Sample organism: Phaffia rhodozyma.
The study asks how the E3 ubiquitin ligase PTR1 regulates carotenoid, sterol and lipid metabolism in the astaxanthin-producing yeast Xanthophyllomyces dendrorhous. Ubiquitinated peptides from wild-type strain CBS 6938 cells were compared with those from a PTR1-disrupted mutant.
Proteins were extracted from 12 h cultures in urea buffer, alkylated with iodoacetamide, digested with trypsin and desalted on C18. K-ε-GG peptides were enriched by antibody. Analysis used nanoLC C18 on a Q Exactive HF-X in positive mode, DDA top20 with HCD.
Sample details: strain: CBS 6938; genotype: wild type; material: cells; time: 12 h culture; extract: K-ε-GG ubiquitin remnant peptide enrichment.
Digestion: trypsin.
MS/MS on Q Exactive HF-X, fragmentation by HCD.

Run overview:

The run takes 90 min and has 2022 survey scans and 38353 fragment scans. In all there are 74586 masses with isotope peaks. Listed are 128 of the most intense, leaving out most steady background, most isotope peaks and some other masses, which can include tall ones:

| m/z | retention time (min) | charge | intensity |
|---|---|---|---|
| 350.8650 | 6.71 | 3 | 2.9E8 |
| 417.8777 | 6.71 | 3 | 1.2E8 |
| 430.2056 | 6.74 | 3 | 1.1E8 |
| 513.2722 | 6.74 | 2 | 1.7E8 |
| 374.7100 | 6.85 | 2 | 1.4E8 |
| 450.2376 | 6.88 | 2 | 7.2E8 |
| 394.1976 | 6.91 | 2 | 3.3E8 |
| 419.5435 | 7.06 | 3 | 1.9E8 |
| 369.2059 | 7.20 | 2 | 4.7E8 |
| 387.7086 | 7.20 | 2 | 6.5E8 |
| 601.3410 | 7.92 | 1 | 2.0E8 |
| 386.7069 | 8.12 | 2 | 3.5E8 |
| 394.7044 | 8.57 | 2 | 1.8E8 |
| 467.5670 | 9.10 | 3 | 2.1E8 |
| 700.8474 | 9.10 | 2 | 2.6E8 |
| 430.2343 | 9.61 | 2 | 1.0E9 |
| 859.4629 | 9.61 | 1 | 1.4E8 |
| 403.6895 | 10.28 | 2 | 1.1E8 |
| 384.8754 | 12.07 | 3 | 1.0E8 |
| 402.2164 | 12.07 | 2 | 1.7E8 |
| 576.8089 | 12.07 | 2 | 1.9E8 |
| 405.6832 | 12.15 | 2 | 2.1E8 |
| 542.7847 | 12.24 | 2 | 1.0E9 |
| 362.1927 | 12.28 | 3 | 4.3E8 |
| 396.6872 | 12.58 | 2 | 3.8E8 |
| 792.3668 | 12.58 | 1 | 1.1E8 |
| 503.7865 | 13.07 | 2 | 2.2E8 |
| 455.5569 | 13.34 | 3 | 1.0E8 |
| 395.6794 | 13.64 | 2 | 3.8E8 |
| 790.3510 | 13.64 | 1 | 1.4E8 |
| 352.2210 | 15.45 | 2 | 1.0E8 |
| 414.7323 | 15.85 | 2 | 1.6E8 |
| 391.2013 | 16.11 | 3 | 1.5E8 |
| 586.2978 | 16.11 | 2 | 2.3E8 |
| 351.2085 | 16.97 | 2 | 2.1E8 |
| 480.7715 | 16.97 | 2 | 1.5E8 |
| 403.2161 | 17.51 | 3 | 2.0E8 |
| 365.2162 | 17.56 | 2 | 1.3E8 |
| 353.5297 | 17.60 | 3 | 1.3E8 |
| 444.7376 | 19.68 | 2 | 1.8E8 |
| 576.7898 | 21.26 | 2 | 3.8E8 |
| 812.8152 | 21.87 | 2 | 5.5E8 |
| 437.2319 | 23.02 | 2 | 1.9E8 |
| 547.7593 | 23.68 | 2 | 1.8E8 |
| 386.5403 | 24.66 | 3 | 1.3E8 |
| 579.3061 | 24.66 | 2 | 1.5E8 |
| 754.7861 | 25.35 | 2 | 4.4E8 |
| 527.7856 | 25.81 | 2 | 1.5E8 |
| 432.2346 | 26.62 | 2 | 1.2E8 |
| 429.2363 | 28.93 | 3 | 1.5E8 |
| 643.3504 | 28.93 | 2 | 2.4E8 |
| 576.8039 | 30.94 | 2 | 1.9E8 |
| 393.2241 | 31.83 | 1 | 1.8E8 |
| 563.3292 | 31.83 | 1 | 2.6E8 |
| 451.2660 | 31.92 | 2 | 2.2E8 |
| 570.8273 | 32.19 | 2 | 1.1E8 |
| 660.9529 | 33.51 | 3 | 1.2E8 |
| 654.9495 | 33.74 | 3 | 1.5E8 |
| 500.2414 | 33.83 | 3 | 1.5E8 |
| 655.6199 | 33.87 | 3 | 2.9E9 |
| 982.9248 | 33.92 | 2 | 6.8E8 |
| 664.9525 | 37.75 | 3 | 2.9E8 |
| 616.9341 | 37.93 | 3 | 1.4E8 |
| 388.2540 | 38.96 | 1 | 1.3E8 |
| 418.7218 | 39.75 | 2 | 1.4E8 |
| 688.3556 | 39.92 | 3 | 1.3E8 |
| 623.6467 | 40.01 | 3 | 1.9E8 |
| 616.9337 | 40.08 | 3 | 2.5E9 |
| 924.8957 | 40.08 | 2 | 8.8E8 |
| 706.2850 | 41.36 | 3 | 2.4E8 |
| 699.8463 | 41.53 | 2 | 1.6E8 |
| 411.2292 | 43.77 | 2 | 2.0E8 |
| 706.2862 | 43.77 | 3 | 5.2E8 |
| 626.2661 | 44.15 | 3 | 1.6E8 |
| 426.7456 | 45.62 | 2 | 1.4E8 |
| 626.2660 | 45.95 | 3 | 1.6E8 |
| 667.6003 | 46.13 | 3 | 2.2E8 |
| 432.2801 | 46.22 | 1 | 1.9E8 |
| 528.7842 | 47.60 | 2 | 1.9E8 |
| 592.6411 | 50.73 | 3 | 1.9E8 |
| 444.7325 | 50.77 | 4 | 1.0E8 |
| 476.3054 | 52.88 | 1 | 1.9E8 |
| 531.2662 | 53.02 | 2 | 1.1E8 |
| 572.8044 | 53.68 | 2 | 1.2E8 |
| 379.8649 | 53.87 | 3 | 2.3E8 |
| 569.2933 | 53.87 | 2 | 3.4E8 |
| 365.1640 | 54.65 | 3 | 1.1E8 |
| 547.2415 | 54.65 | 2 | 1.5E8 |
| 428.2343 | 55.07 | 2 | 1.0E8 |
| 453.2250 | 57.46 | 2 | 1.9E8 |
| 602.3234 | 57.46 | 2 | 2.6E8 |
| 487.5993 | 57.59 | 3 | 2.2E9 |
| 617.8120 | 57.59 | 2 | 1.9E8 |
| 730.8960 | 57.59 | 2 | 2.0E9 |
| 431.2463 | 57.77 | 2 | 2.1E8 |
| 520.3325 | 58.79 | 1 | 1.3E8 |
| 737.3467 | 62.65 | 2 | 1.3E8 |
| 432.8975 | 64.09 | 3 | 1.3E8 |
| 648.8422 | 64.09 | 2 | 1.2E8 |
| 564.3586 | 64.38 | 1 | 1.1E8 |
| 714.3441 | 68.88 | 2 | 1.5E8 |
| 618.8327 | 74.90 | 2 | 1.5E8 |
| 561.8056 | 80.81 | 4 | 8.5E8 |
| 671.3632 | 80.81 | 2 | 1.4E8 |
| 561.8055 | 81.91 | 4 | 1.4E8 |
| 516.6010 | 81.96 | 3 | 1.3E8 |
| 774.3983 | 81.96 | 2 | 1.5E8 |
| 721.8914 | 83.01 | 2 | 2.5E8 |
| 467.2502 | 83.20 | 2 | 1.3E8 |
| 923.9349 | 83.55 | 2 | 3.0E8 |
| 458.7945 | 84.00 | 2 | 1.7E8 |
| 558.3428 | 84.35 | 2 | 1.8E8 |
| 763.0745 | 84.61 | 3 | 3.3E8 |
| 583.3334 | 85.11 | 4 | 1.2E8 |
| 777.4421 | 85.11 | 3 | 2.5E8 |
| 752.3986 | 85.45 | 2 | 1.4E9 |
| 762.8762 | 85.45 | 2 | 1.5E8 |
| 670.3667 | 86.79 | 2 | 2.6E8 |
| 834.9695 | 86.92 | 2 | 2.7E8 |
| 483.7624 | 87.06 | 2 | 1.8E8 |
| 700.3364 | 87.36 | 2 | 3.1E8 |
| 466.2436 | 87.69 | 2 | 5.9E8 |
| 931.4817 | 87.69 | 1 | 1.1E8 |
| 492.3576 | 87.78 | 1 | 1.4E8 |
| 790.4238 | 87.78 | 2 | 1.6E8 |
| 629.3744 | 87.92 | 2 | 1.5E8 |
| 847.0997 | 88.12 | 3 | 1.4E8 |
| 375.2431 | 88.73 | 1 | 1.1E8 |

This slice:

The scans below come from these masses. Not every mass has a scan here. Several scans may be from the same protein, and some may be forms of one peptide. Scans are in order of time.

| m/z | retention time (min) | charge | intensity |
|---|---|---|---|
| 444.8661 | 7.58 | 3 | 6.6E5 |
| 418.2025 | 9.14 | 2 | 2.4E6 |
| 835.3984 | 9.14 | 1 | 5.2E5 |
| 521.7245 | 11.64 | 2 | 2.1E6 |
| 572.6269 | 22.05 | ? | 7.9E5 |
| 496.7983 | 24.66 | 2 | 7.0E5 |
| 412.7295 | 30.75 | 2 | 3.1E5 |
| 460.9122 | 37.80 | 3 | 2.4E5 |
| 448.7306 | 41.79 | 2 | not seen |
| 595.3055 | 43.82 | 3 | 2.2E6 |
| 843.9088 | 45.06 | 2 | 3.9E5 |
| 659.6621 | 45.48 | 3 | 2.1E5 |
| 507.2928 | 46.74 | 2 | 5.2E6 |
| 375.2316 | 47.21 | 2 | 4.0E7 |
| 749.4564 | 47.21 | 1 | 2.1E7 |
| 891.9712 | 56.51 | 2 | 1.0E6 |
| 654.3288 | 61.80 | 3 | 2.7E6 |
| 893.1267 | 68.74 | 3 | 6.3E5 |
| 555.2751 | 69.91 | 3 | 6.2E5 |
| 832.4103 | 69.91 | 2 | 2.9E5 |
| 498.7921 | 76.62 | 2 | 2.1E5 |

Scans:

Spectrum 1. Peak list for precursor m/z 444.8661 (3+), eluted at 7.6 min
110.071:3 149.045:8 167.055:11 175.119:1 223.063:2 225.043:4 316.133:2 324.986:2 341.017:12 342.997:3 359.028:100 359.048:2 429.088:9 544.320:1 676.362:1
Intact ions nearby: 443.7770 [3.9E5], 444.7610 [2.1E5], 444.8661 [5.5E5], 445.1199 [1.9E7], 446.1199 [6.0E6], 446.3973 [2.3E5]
Fragment assignments: 175.119: y1; 110.071: Imm-H
Candidate: HNYNHNQSYR
Confidence: uncertain, 60%
Alternative assignments: something else, uncertain, 40%

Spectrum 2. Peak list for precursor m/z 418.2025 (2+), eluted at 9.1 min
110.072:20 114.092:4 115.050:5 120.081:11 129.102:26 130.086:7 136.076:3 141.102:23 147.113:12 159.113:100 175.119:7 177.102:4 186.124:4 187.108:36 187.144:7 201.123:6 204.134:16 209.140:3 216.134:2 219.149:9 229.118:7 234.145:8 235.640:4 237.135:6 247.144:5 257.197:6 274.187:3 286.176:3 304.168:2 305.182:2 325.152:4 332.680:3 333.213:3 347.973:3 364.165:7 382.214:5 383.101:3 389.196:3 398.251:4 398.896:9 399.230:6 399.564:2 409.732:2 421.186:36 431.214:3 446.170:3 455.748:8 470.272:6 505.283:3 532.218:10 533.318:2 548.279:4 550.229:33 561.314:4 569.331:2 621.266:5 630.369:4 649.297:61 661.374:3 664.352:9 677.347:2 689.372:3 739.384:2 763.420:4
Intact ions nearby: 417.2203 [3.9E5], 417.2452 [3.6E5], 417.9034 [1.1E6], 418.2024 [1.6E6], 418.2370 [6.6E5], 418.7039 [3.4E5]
Fragment assignments: 147.113: y1; 204.134: y2; 364.165: y3; 421.186: y4; 550.229: y5; 649.297: y6; 325.152: y6(2+); 187.108: b2; 286.176: b3; 129.102: y1-H2O; 130.086: y1-NH3; 186.124: y2-H2O; 532.218: y5-H2O; 159.113: a2; 201.123: internal-VE-CO; 229.118: internal-VE; 446.170: internal-VEGC(+57.02)
Candidate: SVVEGC(+57.02)GK
Confidence: secure, 99%

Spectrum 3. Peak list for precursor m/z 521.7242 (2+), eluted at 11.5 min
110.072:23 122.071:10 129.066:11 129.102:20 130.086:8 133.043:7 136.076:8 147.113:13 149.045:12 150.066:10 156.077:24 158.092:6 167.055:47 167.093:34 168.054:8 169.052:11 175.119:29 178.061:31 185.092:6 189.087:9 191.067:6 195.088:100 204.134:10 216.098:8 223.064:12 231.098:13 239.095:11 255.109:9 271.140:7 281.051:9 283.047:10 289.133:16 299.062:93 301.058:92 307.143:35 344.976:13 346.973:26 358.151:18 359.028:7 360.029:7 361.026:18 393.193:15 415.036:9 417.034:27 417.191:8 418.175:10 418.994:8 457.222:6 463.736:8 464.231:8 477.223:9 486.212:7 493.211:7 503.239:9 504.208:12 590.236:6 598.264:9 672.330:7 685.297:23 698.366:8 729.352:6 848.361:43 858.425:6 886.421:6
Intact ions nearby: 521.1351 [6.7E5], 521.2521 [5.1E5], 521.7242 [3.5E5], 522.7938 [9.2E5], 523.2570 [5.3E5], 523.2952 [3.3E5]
Fragment assignments: 147.113: y1; 307.143: y2; 598.264: y4; 685.297: y5; 848.361: y6; 493.211: y7(2+); 195.088: b2; 358.151: b3; 129.102: y1-H2O; 130.086: y1-NH3; 289.133: y2-H2O; 417.191: y3-H2O; 418.175: y3-NH3; 590.236: b5-H2O; 167.093: a2; 110.072: Imm-H; 133.043: Imm-C(cam); 136.076: Imm-Y
Candidate: GHYSYQC(+57.02)K
Confidence: secure, 99%

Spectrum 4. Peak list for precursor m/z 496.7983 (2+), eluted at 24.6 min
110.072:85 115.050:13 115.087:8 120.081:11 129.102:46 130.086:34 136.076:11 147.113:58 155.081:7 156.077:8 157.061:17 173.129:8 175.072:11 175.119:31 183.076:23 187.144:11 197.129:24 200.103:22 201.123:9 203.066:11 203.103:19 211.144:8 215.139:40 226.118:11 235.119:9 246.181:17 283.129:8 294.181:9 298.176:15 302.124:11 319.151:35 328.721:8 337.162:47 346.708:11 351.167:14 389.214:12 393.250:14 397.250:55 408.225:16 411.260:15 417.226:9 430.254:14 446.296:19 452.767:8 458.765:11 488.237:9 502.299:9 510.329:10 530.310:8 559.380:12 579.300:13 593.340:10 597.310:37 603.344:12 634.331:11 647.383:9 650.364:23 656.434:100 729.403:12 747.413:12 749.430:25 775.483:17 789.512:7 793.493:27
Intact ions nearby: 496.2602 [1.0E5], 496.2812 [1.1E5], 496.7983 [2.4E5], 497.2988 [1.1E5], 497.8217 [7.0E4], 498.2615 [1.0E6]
Fragment assignments: 147.113: y1; 246.181: y2; 446.296: y4; 559.380: y5; 656.434: y6; 328.721: y6(2+); 793.493: y7; 397.250: y7(2+); 200.103: b2; 337.162: b3; 634.331: b6; 747.413: b7; 129.102: y1-H2O; 130.086: y1-NH3; 215.139: y4-NH3(2+); 775.483: y7-H2O; 452.767: y8-NH3(2+); 183.076: b2-NH3; 319.151: b3-H2O; 729.403: b7-H2O; 173.129: internal-IS-CO; 201.123: internal-IS; 211.144: internal-PI; 235.119: internal-HP; 298.176: internal-PIS; 411.260: internal-PISI; 510.329: internal-PISIV; 110.072: Imm-H
Candidate: AQHPISIVK
Confidence: secure, 99%

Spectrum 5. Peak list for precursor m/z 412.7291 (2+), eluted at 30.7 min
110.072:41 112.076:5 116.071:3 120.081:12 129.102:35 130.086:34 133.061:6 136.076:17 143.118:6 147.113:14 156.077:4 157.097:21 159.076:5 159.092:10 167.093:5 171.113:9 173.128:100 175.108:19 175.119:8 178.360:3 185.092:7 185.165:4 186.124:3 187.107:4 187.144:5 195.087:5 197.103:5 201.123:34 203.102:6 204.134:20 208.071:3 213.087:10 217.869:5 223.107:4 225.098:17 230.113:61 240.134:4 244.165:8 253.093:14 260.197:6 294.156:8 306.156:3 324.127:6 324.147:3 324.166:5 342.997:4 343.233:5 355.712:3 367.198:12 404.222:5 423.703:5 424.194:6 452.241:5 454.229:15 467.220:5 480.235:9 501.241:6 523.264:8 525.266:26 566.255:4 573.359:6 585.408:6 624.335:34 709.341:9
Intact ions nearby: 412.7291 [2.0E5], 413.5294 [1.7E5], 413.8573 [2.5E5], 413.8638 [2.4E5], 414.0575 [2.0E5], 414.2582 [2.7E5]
Fragment assignments: 147.113: y1; 204.134: y2; 367.198: y3; 454.229: y4; 525.266: y5; 624.335: y6; 201.123: b2; 129.102: y1-H2O; 130.086: y1-NH3; 186.124: y2-H2O; 187.107: y2-NH3; 173.128: a2; 143.118: internal-VA-CO; 159.076: internal-AS; 171.113: internal-VA; 136.076: Imm-Y
Candidate: SLVASYGK
Confidence: secure, 99%

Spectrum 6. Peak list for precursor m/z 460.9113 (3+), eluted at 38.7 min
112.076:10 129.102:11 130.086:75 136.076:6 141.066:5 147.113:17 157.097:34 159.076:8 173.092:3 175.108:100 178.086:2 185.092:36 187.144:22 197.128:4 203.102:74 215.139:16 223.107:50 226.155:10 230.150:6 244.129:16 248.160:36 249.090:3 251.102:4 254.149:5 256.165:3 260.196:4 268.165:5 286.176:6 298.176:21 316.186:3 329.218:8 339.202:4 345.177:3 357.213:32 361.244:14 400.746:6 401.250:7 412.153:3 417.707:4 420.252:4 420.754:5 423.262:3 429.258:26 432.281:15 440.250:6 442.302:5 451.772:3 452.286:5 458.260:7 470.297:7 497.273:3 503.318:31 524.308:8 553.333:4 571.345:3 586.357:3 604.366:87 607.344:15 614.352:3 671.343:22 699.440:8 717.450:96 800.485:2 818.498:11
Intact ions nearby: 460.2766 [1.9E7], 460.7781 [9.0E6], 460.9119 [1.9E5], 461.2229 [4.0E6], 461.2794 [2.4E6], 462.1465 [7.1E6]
Fragment assignments: -
Candidate: none found

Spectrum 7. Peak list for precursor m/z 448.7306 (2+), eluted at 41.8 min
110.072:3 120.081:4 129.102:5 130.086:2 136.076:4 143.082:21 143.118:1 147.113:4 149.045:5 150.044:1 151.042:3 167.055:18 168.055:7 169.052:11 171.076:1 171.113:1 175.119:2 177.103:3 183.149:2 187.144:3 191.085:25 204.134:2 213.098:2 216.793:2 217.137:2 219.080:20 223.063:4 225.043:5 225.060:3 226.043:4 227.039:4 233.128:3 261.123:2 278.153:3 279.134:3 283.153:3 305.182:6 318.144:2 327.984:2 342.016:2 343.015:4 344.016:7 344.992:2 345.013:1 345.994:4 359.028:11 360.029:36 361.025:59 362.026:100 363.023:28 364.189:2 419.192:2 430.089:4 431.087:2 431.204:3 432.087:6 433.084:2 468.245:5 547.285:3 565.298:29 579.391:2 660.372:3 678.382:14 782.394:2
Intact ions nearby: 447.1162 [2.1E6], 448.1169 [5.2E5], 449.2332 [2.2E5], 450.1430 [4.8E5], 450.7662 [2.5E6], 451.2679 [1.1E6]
Fragment assignments: 147.113: y1; 305.182: y3; 468.245: y4; 565.298: y5; 283.153: y5(2+); 678.382: y6; 219.080: b2; 129.102: y1-H2O; 130.086: y1-NH3; 547.285: y5-H2O; 660.372: y6-H2O; 191.085: a2; 318.144: internal-PYG; 419.192: internal-PYGT; 136.076: Imm-Y
Candidate: SMLPYGTK
Confidence: secure, 99%

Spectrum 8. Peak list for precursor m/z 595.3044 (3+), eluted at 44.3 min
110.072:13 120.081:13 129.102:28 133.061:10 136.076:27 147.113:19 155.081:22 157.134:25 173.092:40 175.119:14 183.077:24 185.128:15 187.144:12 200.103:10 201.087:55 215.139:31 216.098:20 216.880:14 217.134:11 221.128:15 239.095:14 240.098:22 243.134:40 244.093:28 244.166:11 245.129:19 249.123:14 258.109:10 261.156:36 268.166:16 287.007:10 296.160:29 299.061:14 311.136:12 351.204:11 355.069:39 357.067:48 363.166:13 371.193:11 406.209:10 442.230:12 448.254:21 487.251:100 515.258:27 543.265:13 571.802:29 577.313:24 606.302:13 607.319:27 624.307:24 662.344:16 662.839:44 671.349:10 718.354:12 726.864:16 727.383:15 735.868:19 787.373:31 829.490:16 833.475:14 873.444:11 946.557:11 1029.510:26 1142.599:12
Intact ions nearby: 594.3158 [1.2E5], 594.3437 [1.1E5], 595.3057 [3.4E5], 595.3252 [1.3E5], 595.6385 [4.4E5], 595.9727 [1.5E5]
Fragment assignments: 147.113: y1; 261.156: y2; 487.251: y4; 624.307: y5; 787.373: y6; 1029.510: y7; 515.258: y7(2+); 1142.599: y8; 571.802: y8(2+); 607.319: y9(2+); 671.349: y10(2+); 735.868: y11(2+); 201.087: b2; 129.102: y1-H2O; 606.302: y5-H2O; 662.344: y10-H2O(2+); 662.839: y10-NH3(2+); 726.864: y11-H2O(2+); 183.077: b2-H2O; 296.160: b3-H2O; 173.092: a2; 157.134: internal-AL-CO; 185.128: internal-AL; 200.103: internal-QA; 215.139: internal-LE-CO; 216.098: internal-EN-CO; 240.098: internal-EQ-H2O; 243.134: internal-LE; 244.093: internal-EN; 258.109: internal-EQ; 371.193: internal-LEQ; 406.209: internal-K(+114.04)Y; 442.230: internal-ALEQ; 543.265: internal-K(+114.04)YH; 110.072: Imm-H; 136.076: Imm-Y
Candidate: EALEQAIK(+114.04)YHPENK
Confidence: secure, 99%

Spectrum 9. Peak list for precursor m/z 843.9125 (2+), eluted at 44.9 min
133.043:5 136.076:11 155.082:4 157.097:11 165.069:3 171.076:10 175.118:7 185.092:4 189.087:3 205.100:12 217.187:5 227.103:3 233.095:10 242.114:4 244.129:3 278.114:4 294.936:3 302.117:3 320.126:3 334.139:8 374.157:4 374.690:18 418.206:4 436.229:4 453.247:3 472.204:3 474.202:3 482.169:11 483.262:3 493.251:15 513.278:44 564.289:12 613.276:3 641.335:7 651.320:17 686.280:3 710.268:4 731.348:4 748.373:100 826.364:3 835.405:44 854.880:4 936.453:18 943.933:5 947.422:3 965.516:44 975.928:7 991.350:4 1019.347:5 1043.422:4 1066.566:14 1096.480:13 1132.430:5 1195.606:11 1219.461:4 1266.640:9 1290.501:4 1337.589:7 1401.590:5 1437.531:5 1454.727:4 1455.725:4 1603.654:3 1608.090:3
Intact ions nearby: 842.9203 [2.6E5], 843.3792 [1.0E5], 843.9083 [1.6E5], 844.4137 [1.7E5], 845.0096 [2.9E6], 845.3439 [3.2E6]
Fragment assignments: 175.118: y1; 513.278: y5; 641.335: y6; 965.516: y9; 483.262: y9(2+); 1066.566: y10; 1195.606: y11; 1266.640: y12; 1454.727: y14; 233.095: b2; 320.126: b3; 302.117: b3-H2O; 474.202: b5-H2O; 205.100: a2; 242.114: internal-GPS; 453.247: internal-PNLQ; 1455.725: y14+i
Candidate: TMSTAETPNLQPGPSR
Confidence: secure, 99%

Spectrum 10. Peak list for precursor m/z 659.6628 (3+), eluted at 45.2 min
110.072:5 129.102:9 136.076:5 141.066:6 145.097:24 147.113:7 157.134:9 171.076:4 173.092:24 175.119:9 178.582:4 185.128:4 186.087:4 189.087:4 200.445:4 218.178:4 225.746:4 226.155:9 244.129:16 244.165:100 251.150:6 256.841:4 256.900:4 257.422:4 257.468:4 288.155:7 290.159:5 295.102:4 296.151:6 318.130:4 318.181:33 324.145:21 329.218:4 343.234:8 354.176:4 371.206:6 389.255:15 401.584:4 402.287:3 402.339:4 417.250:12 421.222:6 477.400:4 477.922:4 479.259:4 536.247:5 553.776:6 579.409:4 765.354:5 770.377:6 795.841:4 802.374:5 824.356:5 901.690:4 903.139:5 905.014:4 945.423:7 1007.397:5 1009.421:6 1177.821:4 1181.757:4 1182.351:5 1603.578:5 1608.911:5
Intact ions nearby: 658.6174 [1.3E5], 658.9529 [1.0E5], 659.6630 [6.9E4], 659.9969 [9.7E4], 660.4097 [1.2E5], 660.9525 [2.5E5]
Fragment assignments: 175.119: y1; 421.222: y3; 536.247: y4; 765.354: y6; 1009.421: y8; 173.092: b2; 244.129: b3; 324.145: y5-NH3(2+); 945.423: y8-CH4SO; 802.374: y12-NH3(2+); 145.097: a2
Candidate: TAAIQK(+114.04)QIDETQDVM(+15.99)R
Confidence: probable, 90%

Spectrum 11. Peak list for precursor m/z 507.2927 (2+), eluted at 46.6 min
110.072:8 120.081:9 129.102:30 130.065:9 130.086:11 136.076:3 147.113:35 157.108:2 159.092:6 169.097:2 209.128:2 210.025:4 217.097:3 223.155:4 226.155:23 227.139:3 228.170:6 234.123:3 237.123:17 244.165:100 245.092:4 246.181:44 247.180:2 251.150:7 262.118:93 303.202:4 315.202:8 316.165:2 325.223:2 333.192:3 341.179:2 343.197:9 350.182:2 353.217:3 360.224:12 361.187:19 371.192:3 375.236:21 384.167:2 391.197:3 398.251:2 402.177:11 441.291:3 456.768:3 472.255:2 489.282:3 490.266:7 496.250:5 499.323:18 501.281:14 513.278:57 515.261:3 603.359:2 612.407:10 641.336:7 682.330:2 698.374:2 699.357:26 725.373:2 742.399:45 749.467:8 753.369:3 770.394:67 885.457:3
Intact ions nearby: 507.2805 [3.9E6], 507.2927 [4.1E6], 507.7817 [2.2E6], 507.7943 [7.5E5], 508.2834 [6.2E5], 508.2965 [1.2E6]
Fragment assignments: 147.113: y1; 246.181: y2; 303.202: y3; 499.323: y5; 612.407: y6; 749.467: y7; 375.236: y7(2+); 456.768: y8(2+); 402.177: b3; 515.261: b4; 129.102: y1-H2O; 130.086: y1-NH3; 228.170: y2-H2O; 384.167: b3-H2O; 237.123: a2; 353.217: internal-PVGV; 110.072: Imm-H; 136.076: Imm-Y
Candidate: TYHLPVGVK
Confidence: secure, 99%
Likely co-fragmented peptide: RGALDWAPK, charge 2, m/z 507.28; its peaks: 244.165: y2; 315.202: y3; 398.251: b4; 501.281: y4; 513.278: b5; 699.357: b6; 770.394: b7

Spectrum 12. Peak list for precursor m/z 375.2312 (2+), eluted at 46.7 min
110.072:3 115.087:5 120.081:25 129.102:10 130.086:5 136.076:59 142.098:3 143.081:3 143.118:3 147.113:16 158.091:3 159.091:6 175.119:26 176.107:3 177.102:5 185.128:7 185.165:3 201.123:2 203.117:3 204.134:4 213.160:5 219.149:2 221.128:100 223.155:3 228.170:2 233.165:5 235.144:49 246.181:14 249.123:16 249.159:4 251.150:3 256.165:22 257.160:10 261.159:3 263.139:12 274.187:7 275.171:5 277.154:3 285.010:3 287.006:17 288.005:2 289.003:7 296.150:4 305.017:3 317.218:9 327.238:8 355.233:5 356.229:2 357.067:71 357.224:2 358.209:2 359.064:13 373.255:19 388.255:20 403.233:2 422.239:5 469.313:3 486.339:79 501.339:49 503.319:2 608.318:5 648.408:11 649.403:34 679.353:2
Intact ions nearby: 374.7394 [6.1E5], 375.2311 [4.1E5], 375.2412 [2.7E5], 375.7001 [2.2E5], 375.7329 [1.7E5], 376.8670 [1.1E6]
Fragment assignments: 147.113: y1; 246.181: y2; 317.218: y3; 388.255: y4; 501.339: y5; 648.408: y6; 249.123: b2; 129.102: y1-H2O; 130.086: y1-NH3; 228.170: y2-H2O; 221.128: a2; 256.165: internal-LAA; 355.233: internal-LAAV; 403.233: internal-FLAA; 120.081: Imm-F
Candidate: TFLAAVK
Confidence: secure, 99%
Likely co-fragmented peptide: AAWFAGK, charge 2, m/z 375.70; its peaks: 143.081: b2; 204.134: y2; 275.171: y3; 422.239: y4; 608.318: y5; 679.353: y6

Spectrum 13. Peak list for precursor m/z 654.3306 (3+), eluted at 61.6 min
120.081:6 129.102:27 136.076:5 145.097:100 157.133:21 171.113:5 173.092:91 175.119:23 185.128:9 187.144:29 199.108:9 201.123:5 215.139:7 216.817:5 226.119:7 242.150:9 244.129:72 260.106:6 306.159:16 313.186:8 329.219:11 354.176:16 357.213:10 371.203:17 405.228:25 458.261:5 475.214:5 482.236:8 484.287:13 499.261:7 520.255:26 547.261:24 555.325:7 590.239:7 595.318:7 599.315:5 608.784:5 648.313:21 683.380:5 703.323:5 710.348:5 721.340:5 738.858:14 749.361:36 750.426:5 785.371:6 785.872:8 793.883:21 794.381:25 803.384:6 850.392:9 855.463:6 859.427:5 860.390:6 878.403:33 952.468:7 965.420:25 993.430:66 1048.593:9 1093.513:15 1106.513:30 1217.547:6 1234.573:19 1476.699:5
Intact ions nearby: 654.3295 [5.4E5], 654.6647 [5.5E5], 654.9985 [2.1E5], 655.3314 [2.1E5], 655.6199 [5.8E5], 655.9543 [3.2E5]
Compared with scan 10, the neutral mass is about 16.00 Da lighter. Shared peaks include that scan's b2, b3 and y1. Shifted by that mass: scan 10's y3 to 405.228, y4 to 520.255, y6 to 749.361, y8 to 993.430.
Fragment assignments: 175.119: y1; 306.159: y2; 405.228: y3; 520.255: y4; 648.313: y5; 749.361: y6; 878.403: y7; 993.430: y8; 1106.513: y9; 1234.573: y10; 1476.699: y11; 738.858: y11(2+); 859.427: y13(2+); 173.092: b2; 244.129: b3; 357.213: b4; 855.463: b7; 860.390: y7-H2O; 1217.547: y10-NH3; 608.784: y10-H2O(2+); 793.883: y12-H2O(2+); 794.381: y12-NH3(2+); 226.119: b3-H2O; 145.097: a2; 329.219: a4; 157.133: internal-AI-CO; 185.128: internal-AI; 242.150: internal-IQ; 313.186: internal-AIQ; 371.203: internal-QK(+114.04); 484.287: internal-IQK(+114.04); 499.261: internal-QK(+114.04)Q; 555.325: internal-AIQK(+114.04); 599.315: internal-K(+114.04)QID
Candidate: TAAIQK(+114.04)QIDETQDVMR
Confidence: secure, 99%

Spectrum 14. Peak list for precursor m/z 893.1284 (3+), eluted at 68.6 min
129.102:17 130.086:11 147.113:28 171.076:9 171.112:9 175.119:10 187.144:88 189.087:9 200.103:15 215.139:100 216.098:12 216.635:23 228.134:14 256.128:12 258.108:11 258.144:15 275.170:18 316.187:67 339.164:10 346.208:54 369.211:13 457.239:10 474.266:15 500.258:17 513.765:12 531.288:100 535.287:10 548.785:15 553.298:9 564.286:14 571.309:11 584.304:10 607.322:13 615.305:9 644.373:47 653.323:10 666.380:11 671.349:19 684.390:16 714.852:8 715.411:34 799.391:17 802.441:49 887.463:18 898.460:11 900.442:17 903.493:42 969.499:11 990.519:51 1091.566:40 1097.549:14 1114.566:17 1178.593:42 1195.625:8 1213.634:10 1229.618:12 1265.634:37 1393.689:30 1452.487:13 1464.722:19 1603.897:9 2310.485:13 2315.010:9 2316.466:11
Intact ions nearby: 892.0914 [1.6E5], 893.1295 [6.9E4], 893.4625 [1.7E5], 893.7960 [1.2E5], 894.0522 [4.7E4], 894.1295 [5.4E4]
Fragment assignments: 147.113: y1; 275.170: y2; 346.208: y3; 474.266: y4; 531.288: y5; 644.373: y6; 715.411: y7; 802.441: y8; 903.493: y9; 990.519: y10; 1091.566: y11; 1178.593: y12; 1265.634: y13; 1393.689: y15; 1464.722: y16; 215.139: b2; 316.187: b3; 571.309: b6; 684.390: b7; 1114.566: b11; 1213.634: b12; 129.102: y1-H2O; 130.086: y1-NH3; 258.144: y2-NH3; 457.239: y4-NH3; 553.298: b6-H2O; 666.380: b7-H2O; 969.499: b10-NH3; 1097.549: b11-NH3; 1195.625: b12-H2O; 187.144: a2; 171.076: internal-ST-H2O; 171.112: internal-VA; 189.087: internal-ST; 200.103: internal-QA; 216.098: internal-GAS; 228.134: internal-LN; 256.128: internal-PSA; 369.211: internal-PSAL
Candidate: TITPSALNSTQVAGASSTSTSALGQAQK
Confidence: secure, 99%

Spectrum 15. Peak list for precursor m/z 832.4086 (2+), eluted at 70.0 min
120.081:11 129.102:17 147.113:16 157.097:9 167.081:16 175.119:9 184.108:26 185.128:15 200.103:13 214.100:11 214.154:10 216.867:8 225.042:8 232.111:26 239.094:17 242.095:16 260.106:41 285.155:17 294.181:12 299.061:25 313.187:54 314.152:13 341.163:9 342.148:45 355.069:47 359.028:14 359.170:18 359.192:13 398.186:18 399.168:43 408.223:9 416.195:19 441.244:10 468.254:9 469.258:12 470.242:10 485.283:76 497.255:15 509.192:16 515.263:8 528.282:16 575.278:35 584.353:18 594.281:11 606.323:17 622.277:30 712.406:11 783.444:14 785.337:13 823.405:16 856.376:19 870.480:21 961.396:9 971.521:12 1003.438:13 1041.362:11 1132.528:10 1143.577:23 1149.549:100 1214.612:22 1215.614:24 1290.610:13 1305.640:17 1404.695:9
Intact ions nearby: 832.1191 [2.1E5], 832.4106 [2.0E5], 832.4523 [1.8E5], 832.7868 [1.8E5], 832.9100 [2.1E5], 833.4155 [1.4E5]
Fragment assignments: 147.113: y1; 294.181: y2; 528.282: y4; 1149.549: y9; 575.278: y9(2+); 1305.640: y11; 1404.695: y12; 260.106: b2; 359.170: b3; 416.195: b4; 515.263: b5; 129.102: y1-H2O; 1132.528: y9-NH3; 242.095: b2-H2O; 341.163: b3-H2O; 342.148: b3-NH3; 398.186: b4-H2O; 399.168: b4-NH3; 497.255: b5-H2O; 232.111: a2; 823.405: precursor-H2O(2+); 509.192: internal-PC(+57.02)NH; 622.277: internal-PC(+57.02)NHI; 785.337: internal-PC(+57.02)NHIY; 120.081: Imm-F
Candidate: QMVGVPC(+57.02)NHIYAFK
Confidence: secure, 99%

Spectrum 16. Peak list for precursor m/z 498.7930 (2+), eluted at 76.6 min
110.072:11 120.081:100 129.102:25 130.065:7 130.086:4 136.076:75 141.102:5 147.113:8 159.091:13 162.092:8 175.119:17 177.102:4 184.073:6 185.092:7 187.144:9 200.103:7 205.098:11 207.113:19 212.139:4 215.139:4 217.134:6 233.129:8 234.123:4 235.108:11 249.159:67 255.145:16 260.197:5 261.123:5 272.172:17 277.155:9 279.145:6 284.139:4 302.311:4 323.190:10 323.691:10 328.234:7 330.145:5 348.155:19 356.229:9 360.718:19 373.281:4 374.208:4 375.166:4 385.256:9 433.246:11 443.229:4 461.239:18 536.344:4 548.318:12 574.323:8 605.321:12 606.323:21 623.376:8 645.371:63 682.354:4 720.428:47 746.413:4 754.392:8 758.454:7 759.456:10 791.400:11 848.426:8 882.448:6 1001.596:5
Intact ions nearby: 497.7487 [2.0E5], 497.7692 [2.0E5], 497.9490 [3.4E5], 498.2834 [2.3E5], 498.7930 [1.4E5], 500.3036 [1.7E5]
Fragment assignments: 147.113: y1; 260.197: y2; 373.281: y3; 536.344: y4; 623.376: y5; 720.428: y6; 360.718: y6(2+); 277.155: b2; 374.208: b3; 461.239: b4; 129.102: y1-H2O; 130.086: y1-NH3; 443.229: b4-H2O; 249.159: a2; 433.246: a4; 330.145: internal-PSY-H2O; 348.155: internal-PSY; 574.323: internal-PSYLL; 136.076: Imm-Y
Candidate: YLPSYLLK
Confidence: secure, 99%

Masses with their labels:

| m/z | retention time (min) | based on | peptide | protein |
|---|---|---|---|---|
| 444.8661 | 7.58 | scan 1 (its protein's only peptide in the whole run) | HNYNHNQSYR (uncertain) | Protease, Ulp1 family (A0A0F7SHT2), if the peptide is right (rests on one peptide) |
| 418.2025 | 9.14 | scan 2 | SVVEGC(+57.02)GK | ER membrane protein complex subunit 1 (A0A0F7SGE8) |
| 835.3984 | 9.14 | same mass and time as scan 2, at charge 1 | SVVEGC(+57.02)GK | ER membrane protein complex subunit 1 (A0A0F7SGE8) |
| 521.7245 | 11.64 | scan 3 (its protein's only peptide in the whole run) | GHYSYQC(+57.02)K | Predicted C3H1-type Zn-finger protein (A0A0F7SNV6) (rests on one peptide) |
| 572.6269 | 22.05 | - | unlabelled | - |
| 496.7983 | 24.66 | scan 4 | AQHPISIVK | TSF1 |
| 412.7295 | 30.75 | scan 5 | SLVASYGK | ER membrane protein complex subunit 1 (A0A0F7SGE8) |
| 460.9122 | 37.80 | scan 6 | unlabelled | - |
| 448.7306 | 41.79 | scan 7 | SMLPYGTK | Uncharacterized conserved protein (A0A0F7SQD8) |
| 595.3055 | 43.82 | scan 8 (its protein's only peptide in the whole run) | EALEQAIK(+114.04)YHPENK | 3-dehydrosphinganine reductase (A0A0F7SNX3) (rests on one peptide) |
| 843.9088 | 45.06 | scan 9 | TMSTAETPNLQPGPSR | Transcription initiation factor TFIID subunit 10 (A0A0F7SV20) |
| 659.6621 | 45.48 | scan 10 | TAAIQK(+114.04)QIDETQDVM(+15.99)R | Synaptobrevin-like protein (A0A0F7SGA2) |
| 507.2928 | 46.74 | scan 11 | TYHLPVGVK | ER membrane protein complex subunit 1 (A0A0F7SGE8) |
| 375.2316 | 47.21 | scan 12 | TFLAAVK | ER membrane protein complex subunit 1 (A0A0F7SGE8) |
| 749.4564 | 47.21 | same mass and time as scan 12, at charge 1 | TFLAAVK | ER membrane protein complex subunit 1 (A0A0F7SGE8) |
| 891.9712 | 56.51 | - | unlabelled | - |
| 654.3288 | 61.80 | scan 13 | TAAIQK(+114.04)QIDETQDVMR | Synaptobrevin-like protein (A0A0F7SGA2) |
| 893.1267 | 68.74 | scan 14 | TITPSALNSTQVAGASSTSTSALGQAQK | Transcription initiation factor TFIID subunit 10 (A0A0F7SV20) |
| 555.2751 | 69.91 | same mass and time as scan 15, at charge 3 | QMVGVPC(+57.02)NHIYAFK | TSF1 |
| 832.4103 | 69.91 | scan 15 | QMVGVPC(+57.02)NHIYAFK | TSF1 |
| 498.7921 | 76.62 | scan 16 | YLPSYLLK | ER membrane protein complex subunit 1 (A0A0F7SGE8) |

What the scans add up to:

- Scans 2, 5, 11, 12 and 16: 5 peptides of ER membrane protein complex subunit 1 (A0A0F7SGE8, Phaffia rhodozyma). These scans cover residues 385-392, 560-566, 1012-1019, 1232-1239 and 1359-1367 of its 1514 residues.
- Scans 4 and 15: 2 peptides of Elongation factor Ts, mitochondrial (TSF1, A0A0F7SVQ7, Phaffia rhodozyma). These scans cover residues 39-47 and 271-284 of its 354 residues.
- Scans 9 and 14: 2 peptides of Transcription initiation factor TFIID subunit 10 (A0A0F7SV20, Phaffia rhodozyma). These scans cover residues 34-77 of its 199 residues.